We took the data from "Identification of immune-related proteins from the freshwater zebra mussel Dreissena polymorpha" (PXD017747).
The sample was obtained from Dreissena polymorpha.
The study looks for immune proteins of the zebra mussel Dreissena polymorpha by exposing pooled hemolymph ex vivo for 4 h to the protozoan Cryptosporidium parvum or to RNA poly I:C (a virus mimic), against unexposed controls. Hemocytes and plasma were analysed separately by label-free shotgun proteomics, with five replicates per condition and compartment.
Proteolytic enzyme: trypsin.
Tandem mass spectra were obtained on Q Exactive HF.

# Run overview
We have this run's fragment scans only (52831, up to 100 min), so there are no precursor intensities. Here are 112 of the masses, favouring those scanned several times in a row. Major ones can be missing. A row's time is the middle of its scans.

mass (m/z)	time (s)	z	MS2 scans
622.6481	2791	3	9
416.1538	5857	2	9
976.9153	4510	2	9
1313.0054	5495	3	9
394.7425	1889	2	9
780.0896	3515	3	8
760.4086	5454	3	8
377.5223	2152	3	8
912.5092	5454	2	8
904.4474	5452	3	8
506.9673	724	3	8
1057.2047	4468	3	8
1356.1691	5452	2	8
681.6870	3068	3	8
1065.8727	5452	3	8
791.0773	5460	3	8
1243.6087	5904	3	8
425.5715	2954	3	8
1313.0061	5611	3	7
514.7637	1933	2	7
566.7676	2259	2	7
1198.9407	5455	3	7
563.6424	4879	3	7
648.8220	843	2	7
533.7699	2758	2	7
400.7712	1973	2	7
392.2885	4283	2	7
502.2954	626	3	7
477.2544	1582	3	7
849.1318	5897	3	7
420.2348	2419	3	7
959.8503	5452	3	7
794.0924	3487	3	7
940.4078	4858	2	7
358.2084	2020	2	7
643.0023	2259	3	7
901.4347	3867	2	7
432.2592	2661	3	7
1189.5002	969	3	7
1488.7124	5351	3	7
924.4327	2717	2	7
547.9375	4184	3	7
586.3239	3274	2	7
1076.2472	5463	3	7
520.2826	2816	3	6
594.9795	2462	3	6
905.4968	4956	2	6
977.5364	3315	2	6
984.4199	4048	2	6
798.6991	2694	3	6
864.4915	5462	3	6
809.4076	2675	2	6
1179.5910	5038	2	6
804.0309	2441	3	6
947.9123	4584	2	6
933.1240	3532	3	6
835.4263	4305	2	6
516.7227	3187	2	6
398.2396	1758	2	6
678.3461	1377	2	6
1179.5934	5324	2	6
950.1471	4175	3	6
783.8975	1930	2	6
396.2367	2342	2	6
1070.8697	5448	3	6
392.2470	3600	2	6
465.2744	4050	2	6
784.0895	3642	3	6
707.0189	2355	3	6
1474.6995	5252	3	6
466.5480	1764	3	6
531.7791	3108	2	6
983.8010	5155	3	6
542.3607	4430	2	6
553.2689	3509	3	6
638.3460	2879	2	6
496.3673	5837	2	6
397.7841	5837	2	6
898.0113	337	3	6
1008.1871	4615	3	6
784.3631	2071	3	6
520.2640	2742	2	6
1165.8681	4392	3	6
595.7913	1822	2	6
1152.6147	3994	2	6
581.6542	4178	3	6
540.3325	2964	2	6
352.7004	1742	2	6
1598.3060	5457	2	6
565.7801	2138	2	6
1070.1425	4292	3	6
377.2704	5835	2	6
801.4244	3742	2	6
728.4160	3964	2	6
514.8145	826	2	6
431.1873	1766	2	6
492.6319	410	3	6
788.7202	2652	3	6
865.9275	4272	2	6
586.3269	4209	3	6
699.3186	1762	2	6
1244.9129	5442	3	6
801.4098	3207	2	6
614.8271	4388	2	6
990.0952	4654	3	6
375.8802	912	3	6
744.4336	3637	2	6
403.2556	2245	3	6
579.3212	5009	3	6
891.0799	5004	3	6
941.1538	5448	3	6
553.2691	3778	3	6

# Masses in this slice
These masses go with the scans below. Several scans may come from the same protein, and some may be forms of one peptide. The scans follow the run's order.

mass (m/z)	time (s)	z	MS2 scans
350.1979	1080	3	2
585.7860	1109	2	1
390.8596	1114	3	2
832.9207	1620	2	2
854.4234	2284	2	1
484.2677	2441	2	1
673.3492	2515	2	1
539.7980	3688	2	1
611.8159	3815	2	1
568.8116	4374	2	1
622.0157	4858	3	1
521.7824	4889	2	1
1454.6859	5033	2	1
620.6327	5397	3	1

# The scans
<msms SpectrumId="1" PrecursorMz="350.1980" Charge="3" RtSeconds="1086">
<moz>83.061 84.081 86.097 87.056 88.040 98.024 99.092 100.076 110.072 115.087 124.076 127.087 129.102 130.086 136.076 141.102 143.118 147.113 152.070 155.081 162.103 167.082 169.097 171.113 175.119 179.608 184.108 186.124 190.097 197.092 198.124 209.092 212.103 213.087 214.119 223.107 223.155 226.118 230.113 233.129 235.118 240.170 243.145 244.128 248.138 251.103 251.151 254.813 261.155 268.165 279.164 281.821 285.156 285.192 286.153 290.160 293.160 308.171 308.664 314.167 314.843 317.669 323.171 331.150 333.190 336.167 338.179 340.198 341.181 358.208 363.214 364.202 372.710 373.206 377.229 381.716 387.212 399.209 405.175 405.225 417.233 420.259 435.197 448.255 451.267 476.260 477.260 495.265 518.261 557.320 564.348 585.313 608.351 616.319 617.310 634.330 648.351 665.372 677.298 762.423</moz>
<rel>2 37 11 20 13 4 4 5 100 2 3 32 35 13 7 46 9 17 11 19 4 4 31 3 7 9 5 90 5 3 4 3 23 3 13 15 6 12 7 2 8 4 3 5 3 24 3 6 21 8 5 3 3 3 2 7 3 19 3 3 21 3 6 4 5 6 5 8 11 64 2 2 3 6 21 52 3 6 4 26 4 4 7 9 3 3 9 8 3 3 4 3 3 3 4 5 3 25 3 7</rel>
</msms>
Peaks accounted for: 84.08 Imm-K-NH3, 86.10 Imm-L/I, 87.06 a1, 110.07 Imm-H, 127.09 internal PG-CO, 129.10 y1-H2O, 130.09 y1-NH3, 141.10 internal AP-CO, 143.12 internal VA-CO, 147.11 y1, 155.08 internal PG, 169.10 internal AP, 171.11 internal VA, 179.61 y3++, 184.11 internal PN-CO, 186.12 a2, 197.09 b2-NH3, 212.10 internal PN, 214.12 b2, 223.16 internal LH-CO, 226.12 internal APG, 235.12 internal HP, 243.15 y2-H2O, 244.13 y2-NH3, 248.14 y4++, 251.15 internal LH, 254.81 y7+++, 261.16 y2, 268.17 internal VAP, 285.16 b3, 308.17 internal GLH, 333.19 y6++, 340.20 y3-H2O, 341.18 y3-NH3, 358.21 y3, 364.20 b4-H2O, 373.21 y7-NH3++, 381.72 y7++, 405.23 internal PGLH, 417.23 y8++, 495.27 y4, 608.35 y5, 616.32 internal PGLHPN, 648.35 y6-NH3, 665.37 y6, 762.42 y7
Candidate: NVAPGLHPNK isolated at M+2
Probability correct: 0.99
Protein: Dermatopontin (DPMN_014567, A0A9D4N9X5)

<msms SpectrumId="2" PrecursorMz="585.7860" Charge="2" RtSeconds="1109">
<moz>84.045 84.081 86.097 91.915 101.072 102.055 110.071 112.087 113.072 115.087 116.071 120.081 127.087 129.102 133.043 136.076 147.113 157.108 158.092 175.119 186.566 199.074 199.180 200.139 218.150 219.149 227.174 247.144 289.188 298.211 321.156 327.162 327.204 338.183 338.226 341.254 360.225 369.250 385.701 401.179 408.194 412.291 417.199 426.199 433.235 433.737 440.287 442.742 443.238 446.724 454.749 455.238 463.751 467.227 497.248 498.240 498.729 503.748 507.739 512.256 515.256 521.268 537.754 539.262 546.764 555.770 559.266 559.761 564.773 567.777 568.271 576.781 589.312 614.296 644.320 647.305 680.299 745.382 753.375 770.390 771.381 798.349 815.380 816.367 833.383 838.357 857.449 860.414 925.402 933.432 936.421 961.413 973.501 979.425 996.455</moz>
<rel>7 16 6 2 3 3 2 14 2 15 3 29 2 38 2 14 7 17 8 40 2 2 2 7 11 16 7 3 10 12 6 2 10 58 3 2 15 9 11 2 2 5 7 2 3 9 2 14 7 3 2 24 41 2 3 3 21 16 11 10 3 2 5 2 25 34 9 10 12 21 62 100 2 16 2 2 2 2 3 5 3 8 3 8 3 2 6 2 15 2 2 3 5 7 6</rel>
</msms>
Peaks accounted for: 84.05 Imm-E-H2O, 102.06 a1, 112.09 Imm-R-NH3, 120.08 Imm-F, 136.08 Imm-Y, 157.11 y1-H2O, 158.09 y1-NH3, 175.12 y1, 321.16 y2-NH3, 338.18 y2, 385.70 y5++, 401.18 b3, 408.19 b6-H2O++, 417.20 b6++, 454.75 y6-H2O++, 455.24 y6-NH3++, 463.75 y6++, 467.23 y3, 498.73 b7++, 512.26 y7-H2O++, 521.27 y7++, 539.26 b4-H2O, 576.78 precursor-H2O++, 614.30 y4, 753.38 y5-NH3, 770.39 y5, 815.38 b6-H2O, 816.37 b6-NH3, 833.38 b6, 979.43 b7-NH3, 996.46 b7
Candidate: EDRRFEYR
Probability correct: 0.99
Protein: Dermatopontin (DPMN_014567, A0A9D4N9X5)

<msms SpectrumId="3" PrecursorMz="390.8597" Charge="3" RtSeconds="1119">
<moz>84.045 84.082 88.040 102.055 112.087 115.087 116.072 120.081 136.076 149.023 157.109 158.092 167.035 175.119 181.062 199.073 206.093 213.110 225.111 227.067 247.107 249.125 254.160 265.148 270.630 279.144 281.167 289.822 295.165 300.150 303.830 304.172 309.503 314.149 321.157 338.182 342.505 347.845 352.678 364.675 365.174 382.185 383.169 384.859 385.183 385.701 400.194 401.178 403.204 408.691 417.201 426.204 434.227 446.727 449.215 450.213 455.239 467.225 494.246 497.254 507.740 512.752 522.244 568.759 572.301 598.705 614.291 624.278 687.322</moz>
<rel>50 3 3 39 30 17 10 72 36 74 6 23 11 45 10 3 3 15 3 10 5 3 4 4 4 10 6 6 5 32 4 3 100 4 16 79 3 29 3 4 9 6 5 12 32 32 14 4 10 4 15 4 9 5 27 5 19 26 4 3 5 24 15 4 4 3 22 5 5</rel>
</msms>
The same neutral mass as scan 2, at another charge and at about the same time. Recurring here: that scan's b3, b6++, y1, y2, y3, y4 and y5++.
Peaks accounted for: 84.05 Imm-E-H2O, 88.04 Imm-D, 102.06 a1, 112.09 Imm-R-NH3, 120.08 Imm-F, 136.08 Imm-Y, 157.11 y1-H2O, 158.09 y1-NH3, 175.12 y1, 225.11 y3-H2O++, 227.07 b2-H2O, 270.63 b4-NH3++, 279.14 b4++, 309.50 y6+++, 321.16 y2-NH3, 338.18 y2, 347.85 y7+++, 352.68 b5++, 383.17 b3-H2O, 384.86 precursor-H2O+++, 385.18 precursor-NH3+++, 385.70 y5++, 401.18 b3, 408.69 b6-NH3++, 417.20 b6++, 449.22 y3-H2O, 455.24 y6-NH3++, 467.23 y3, 512.75 y7-NH3++, 614.29 y4, 687.32 b5-NH3
Candidate: EDRRFEYR
Probability correct: 0.99
Protein: Dermatopontin (DPMN_014567, A0A9D4N9X5)

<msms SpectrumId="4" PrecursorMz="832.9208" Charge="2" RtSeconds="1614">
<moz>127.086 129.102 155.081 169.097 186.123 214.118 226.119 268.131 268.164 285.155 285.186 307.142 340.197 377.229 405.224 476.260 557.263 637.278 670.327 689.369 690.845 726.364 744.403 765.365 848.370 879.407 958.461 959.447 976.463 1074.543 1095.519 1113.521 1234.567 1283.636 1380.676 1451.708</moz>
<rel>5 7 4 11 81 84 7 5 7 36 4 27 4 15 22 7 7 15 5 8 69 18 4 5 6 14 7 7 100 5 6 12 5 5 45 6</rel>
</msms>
Peaks accounted for: 127.09 internal PG-CO, 129.10 y1-H2O, 155.08 internal PG, 169.10 internal AP, 186.12 a2, 214.12 b2, 226.12 internal APG, 268.13 b3-NH3, 268.16 internal VAP, 285.16 b3, 307.14 y2, 340.20 internal PNK, 405.22 internal PGLH, 557.26 y9++, 637.28 y5, 670.33 internal PNKGSW, 689.37 b7, 690.85 y12++, 726.36 y13++, 765.37 y6, 879.41 y7, 958.46 y8-H2O, 959.45 y8-NH3, 976.46 y8, 1095.52 y9-H2O, 1113.52 y9, 1283.64 y11, 1380.68 y12, 1451.71 y13
Candidate: NVAPGLHPNKGSWC(cam)K
Probability correct: 0.99
Protein: Dermatopontin (DPMN_014567, A0A9D4N9X5)

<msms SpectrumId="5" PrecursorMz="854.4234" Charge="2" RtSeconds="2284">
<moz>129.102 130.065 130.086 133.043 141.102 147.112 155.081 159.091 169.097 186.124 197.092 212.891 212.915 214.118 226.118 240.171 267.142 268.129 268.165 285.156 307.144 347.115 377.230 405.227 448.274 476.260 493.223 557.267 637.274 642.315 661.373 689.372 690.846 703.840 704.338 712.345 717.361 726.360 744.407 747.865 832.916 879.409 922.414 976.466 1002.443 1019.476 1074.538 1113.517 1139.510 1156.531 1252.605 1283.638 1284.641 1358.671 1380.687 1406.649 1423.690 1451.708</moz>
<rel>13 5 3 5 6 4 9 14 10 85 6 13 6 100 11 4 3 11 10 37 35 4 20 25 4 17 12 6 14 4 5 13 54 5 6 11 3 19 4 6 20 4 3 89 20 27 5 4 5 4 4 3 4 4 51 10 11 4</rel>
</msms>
Peaks accounted for: none
Candidate: unidentified

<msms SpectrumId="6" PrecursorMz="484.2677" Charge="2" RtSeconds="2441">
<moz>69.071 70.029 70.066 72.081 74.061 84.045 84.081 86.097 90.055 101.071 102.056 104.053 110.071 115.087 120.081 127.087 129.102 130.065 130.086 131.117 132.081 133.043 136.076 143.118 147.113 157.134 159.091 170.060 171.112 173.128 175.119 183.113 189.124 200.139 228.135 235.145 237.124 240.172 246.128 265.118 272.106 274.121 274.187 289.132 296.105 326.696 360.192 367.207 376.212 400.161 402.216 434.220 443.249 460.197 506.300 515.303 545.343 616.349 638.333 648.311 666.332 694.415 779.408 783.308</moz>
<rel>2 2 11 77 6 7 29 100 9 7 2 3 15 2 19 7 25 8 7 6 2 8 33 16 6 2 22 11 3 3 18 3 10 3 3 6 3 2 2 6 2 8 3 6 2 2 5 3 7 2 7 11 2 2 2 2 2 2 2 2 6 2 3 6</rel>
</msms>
Peaks accounted for: 72.08 Imm-V, 74.06 Imm-T, 84.08 Imm-K-NH3, 86.10 Imm-L/I, 90.06 y1, 133.04 Imm-C(cam), 136.08 Imm-Y, 171.11 y2-H2O, 189.12 y2, 237.12 internal TY-CO, 246.13 a2, 265.12 internal TY, 274.12 b2, 289.13 internal C(cam)K, 402.22 b3, 506.30 internal KITY, 515.30 b4, 616.35 b5, 694.42 y6, 779.41 b6
Candidate: IC(cam)KITYVA
Probability correct: 0.99
Protein: Dermatopontin (DPMN_014567, A0A9D4N9X5)

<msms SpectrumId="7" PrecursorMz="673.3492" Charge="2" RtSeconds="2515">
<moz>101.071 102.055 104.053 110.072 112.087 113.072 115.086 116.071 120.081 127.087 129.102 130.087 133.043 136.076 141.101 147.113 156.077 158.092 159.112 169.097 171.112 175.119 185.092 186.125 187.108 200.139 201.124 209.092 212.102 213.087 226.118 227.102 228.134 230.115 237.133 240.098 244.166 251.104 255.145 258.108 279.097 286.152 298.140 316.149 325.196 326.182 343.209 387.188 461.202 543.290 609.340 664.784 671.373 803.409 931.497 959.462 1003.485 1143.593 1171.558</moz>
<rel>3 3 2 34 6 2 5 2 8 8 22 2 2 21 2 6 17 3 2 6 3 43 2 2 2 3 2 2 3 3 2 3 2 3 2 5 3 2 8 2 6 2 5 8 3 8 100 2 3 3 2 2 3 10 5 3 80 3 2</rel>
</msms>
Peaks accounted for: 112.09 Imm-R-NH3, 116.07 a1, 120.08 Imm-F, 141.10 internal PA-CO, 158.09 y1-NH3, 169.10 internal PA, 175.12 y1, 185.09 internal DP-CO, 213.09 internal DP, 227.10 b2-H2O, 298.14 b3-H2O, 316.15 b3, 325.20 y3-H2O, 326.18 y3-NH3, 343.21 y3, 387.19 b4, 461.20 internal PTFD, 543.29 b5, 803.41 y7, 1003.49 b9
Candidate: (ac)-TTAARPTFDPAR
Probability correct: 0.90
Protein: Spliceosome-associated protein CWC15 homolog (DPMN_136679, A0A9D4JCW0)

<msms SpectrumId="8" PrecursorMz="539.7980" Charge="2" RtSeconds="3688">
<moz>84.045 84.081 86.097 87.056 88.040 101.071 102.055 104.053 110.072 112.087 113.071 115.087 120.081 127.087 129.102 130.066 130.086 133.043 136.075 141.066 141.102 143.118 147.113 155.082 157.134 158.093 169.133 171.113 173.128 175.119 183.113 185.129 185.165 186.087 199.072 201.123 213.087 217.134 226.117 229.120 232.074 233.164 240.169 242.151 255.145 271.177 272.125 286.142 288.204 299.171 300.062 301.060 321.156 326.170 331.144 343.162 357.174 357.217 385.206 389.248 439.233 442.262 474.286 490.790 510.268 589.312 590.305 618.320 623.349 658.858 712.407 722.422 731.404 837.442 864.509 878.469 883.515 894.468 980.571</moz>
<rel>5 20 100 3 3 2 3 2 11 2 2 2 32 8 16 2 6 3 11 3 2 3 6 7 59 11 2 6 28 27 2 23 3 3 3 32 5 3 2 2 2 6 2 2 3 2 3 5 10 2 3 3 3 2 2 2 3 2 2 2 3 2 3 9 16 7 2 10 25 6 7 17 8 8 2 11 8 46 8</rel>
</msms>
Peaks accounted for: 86.10 Imm-L/I, 87.06 Imm-N, 88.04 Imm-D, 112.09 Imm-R-NH3, 120.08 Imm-F, 158.09 y1-NH3, 173.13 a2, 175.12 y1, 183.11 b2-H2O, 201.12 b2, 271.18 y2-NH3, 288.20 y2, 343.16 internal IND, 389.25 y3, 618.32 y5, 731.40 y6, 878.47 y7
Candidate: SLFINDTLR
Probability correct: 0.99
Protein: Spliceosome-associated protein CWC15 homolog (DPMN_136679, A0A9D4JCW0)

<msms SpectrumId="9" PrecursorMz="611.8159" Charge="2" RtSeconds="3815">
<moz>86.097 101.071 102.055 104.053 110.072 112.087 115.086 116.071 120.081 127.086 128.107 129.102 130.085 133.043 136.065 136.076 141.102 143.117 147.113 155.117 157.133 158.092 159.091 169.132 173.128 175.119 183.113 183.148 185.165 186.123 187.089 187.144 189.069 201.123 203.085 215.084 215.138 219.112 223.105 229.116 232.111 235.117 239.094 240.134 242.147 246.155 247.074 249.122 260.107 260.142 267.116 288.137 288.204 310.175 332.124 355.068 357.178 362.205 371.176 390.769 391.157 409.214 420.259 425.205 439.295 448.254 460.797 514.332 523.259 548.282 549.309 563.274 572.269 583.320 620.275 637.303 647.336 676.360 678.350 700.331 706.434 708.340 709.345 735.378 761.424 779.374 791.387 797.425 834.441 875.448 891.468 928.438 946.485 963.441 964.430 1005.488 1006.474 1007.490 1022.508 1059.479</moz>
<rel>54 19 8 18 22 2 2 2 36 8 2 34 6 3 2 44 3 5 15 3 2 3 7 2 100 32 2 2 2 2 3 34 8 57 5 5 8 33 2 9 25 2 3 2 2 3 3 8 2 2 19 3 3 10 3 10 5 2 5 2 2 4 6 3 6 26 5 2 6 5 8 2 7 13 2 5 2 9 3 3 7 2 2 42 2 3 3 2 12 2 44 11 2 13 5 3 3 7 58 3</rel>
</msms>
Peaks accounted for: 86.10 Imm-L/I, 102.06 Imm-E, 104.05 Imm-M, 112.09 Imm-R-NH3, 120.08 Imm-F, 158.09 y1-NH3, 173.13 a2, 175.12 y1, 183.11 b2-H2O, 189.07 internal MG, 201.12 b2, 288.14 internal VMG, 288.20 y2, 371.18 b4-H2O, 409.21 y7-NH3++, 549.31 y4, 678.35 y5, 735.38 y6, 834.44 y7, 891.47 y8, 1005.49 y9-NH3, 1022.51 y9
Candidate: TVMGVGENFLR
Probability correct: 0.99
Protein: Uncharacterized protein (DPMN_170684, A0A9D4IBR5)

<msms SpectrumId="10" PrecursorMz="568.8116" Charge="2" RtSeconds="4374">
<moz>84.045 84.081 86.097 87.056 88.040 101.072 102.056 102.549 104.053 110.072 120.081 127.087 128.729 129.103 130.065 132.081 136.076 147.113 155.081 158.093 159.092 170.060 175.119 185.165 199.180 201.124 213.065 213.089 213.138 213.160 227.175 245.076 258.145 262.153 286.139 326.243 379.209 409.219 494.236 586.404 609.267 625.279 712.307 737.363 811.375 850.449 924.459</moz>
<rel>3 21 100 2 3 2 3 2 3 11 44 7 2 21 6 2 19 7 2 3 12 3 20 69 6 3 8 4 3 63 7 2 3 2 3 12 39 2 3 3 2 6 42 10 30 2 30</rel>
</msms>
Peaks accounted for: 86.10 Imm-L/I, 88.04 Imm-D, 104.05 Imm-M, 120.08 Imm-F, 158.09 y1-NH3, 175.12 y1, 185.17 a2, 199.18 internal LL-CO, 213.16 b2, 227.18 internal LL, 326.24 b3, 379.21 y3, 494.24 y4, 625.28 y5, 712.31 y6, 811.38 y7, 924.46 y8
Candidate: VLLVSMDGFR
Probability correct: 0.99
Protein: Ectonucleotide pyrophosphatase/phosphodiesterase family member 5 (DPMN_032503, A0A9D4RKB4)

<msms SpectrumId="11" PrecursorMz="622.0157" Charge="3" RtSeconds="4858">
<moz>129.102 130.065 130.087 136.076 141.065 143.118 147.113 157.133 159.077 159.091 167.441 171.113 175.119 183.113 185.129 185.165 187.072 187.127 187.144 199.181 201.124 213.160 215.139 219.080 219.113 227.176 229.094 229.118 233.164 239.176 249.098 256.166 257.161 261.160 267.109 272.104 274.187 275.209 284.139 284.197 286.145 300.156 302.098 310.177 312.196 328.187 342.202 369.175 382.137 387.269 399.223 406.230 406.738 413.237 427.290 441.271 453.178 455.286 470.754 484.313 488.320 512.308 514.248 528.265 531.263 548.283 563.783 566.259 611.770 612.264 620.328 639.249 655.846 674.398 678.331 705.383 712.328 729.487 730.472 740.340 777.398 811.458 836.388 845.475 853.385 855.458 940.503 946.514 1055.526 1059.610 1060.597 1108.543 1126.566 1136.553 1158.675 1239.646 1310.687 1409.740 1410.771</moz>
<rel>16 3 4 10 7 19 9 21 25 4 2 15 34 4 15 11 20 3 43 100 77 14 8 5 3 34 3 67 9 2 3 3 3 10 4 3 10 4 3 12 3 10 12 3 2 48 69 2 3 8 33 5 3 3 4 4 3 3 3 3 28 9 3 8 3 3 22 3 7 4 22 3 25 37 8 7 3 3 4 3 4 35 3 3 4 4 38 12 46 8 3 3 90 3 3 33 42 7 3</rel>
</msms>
Peaks accounted for: 143.12 internal VA-CO, 157.13 internal AI-CO, 159.09 Imm-W, 171.11 internal VA, 175.12 y1, 185.13 internal AI, 185.17 internal IV-CO, 187.14 internal TI-CO, 199.18 a2, 201.12 internal LD-CO, 213.16 internal IV, 215.14 internal TI, 227.18 b2, 229.12 internal LD, 249.10 internal EH-H2O, 256.17 internal AIA, 257.16 y2-NH3, 267.11 internal EH, 274.19 y2, 284.20 internal IVA, 300.16 internal IAD, 328.19 internal DIV, 342.20 b3, 382.14 internal DEH, 387.27 y3, 399.22 internal DIVA, 406.23 y6++, 427.29 a4, 441.27 internal LDIV, 455.29 b4, 470.75 y7++, 488.32 y4, 528.27 y8++, 563.78 y9++, 620.33 y10++, 655.85 y11++, 674.40 y5, 705.38 y12++, 811.46 y6, 940.50 y7, 1055.53 y8, 1126.57 y9, 1239.65 y10, 1310.69 y11
Candidate: ILDIVAIADEHWTIVR
Probability correct: 0.99
Protein: Ectonucleotide pyrophosphatase/phosphodiesterase family member 5 (DPMN_032503, A0A9D4RKB4)
Likely co-fragmented peptide: DADLASMVITDLDQVKK/3 at m/z 621.33, with 147.11 y1, 187.07 b2, 275.21 y2, 302.10 b3, 845.48 y7, 946.51 y8, 1059.61 y9, 1158.68 y10

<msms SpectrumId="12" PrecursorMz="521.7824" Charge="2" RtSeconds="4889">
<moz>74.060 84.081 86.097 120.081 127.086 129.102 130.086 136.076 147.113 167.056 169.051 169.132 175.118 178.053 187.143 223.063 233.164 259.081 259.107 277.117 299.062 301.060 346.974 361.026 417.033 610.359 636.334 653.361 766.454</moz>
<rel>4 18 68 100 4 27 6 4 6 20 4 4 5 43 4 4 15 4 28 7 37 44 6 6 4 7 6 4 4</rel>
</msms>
Peaks accounted for: none
Candidate: none found

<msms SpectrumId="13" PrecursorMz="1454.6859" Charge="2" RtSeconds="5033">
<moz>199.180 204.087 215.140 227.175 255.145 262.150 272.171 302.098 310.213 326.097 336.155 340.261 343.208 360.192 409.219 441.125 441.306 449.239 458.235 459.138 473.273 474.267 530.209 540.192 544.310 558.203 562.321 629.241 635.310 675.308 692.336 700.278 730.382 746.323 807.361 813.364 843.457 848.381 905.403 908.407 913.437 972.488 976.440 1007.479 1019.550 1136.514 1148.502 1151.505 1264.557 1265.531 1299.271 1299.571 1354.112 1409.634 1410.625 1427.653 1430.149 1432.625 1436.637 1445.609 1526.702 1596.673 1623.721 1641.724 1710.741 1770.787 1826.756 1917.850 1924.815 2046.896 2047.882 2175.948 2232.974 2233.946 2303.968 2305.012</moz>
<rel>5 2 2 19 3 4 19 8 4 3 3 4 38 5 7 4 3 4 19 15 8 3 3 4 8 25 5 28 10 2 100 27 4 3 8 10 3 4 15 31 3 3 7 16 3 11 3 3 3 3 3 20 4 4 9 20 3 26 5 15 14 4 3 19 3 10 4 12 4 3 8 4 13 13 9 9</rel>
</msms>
Peaks accounted for: 199.18 a2, 215.14 internal LT, 227.18 b2, 262.15 y2, 336.16 internal TYA, 340.26 b3, 409.22 y3, 441.31 b4, 449.24 internal LTYA, 635.31 y5, 675.31 y6-NH3, 692.34 y6, 807.36 y7, 843.46 b8-H2O, 908.41 y8, 972.49 b9-H2O, 1007.48 y9, 1136.51 y10, 1299.57 y11, 1409.63 y12-H2O, 1410.63 y12-NH3, 1427.65 y12, 1526.70 y13, 1623.72 y14-H2O, 1641.72 y14, 1770.79 y15, 1917.85 y16, 2046.90 y17, 2047.88 y17 isotope, 2175.95 y18, 2232.97 y19, 2303.97 y20
Candidate: LLLTYAGEEFEDVQYEVTDGPEFSR isolated at M+1
Probability correct: 0.99
Protein: glutathione transferase (DPMN_094164, A0A9D4L595)

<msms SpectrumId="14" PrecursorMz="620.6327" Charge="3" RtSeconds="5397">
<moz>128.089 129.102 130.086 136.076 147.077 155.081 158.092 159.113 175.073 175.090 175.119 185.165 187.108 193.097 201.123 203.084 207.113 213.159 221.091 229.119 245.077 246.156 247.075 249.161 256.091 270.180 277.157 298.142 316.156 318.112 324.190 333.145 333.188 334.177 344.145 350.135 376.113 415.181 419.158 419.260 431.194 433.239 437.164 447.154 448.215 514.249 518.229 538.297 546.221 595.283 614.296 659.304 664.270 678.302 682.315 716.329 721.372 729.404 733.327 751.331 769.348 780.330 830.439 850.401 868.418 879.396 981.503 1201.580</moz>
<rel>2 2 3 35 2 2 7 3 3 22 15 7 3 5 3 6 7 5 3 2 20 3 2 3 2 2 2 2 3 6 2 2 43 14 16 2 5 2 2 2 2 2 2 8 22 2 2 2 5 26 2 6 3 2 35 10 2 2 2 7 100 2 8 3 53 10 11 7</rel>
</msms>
Peaks accounted for: 136.08 Imm-Y, 147.08 internal SS-CO, 158.09 y1-NH3, 159.11 internal VS-CO, 175.07 internal SS, 175.09 a2, 175.12 y1, 185.17 internal VL-CO, 187.11 internal VS, 193.10 internal GY-CO, 201.12 internal EV-CO, 203.08 b2, 213.16 internal VL, 221.09 internal GY, 229.12 internal EV, 245.08 internal DE, 246.16 y2, 247.08 internal MD, 249.16 internal YI-CO, 270.18 internal VLG, 277.16 internal YI, 298.14 y5++, 318.11 b3, 333.15 y6-NH3++, 333.19 y3, 334.18 internal LGY, 344.15 internal DEV, 350.14 internal SFD, 419.16 a4, 431.19 y4-NH3, 437.16 internal SSFD, 447.15 b4, 448.22 y4, 518.23 a5, 546.22 b5, 595.28 y5, 659.30 b6, 682.32 y6, 716.33 b7, 751.33 y7-H2O, 769.35 y7, 850.40 y8-H2O, 868.42 y8, 879.40 b8, 981.50 y9, 1201.58 y11
Candidate: AMDEVLGYIVSSFDSAR
Probability correct: 0.99
Protein: Ectonucleotide pyrophosphatase/phosphodiesterase family member 5 (DPMN_032503, A0A9D4RKB4)

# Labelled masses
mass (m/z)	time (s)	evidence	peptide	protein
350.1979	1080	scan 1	NVAPGLHPNK isolated at M+2	Dermatopontin (A0A9D4N9X5)
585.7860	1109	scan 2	EDRRFEYR	Dermatopontin (A0A9D4N9X5)
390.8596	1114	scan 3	EDRRFEYR	Dermatopontin (A0A9D4N9X5)
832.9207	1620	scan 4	NVAPGLHPNKGSWC(cam)K	Dermatopontin (A0A9D4N9X5)
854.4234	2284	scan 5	no label	-
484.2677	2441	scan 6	IC(cam)KITYVA	Dermatopontin (A0A9D4N9X5)
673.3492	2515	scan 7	(ac)-TTAARPTFDPAR	Spliceosome-associated protein CWC15 homolog (A0A9D4JCW0)
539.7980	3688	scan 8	SLFINDTLR	Spliceosome-associated protein CWC15 homolog (A0A9D4JCW0)
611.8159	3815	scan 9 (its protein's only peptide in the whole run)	TVMGVGENFLR	Uncharacterized protein (A0A9D4IBR5) (rests on one peptide)
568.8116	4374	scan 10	VLLVSMDGFR	Ectonucleotide pyrophosphatase/phosphodiesterase family member 5 (A0A9D4RKB4)
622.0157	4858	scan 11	ILDIVAIADEHWTIVR	Ectonucleotide pyrophosphatase/phosphodiesterase family member 5 (A0A9D4RKB4)
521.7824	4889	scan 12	no label	-
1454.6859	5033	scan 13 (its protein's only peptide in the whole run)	LLLTYAGEEFEDVQYEVTDGPEFSR isolated at M+1	glutathione transferase (A0A9D4L595) (rests on one peptide)
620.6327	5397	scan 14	AMDEVLGYIVSSFDSAR	Ectonucleotide pyrophosphatase/phosphodiesterase family member 5 (A0A9D4RKB4)

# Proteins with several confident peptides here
- Scans 1, 2, 3, 4 and 6: 4 peptides of Dermatopontin (DPMN_014567, A0A9D4N9X5). These scans cover residues 60-74 and 162-177 of its 177 residues.
- Scans 7 and 8: 2 peptides of Spliceosome-associated protein CWC15 homolog (DPMN_136679, A0A9D4JCW0). These scans cover residues 2-13 and 197-205 of its 218 residues.
- Scans 10, 11 and 14: 3 peptides of Ectonucleotide pyrophosphatase/phosphodiesterase family member 5 (DPMN_032503, A0A9D4RKB4). These scans cover residues 22-31, 200-216 and 304-319 of its 424 residues.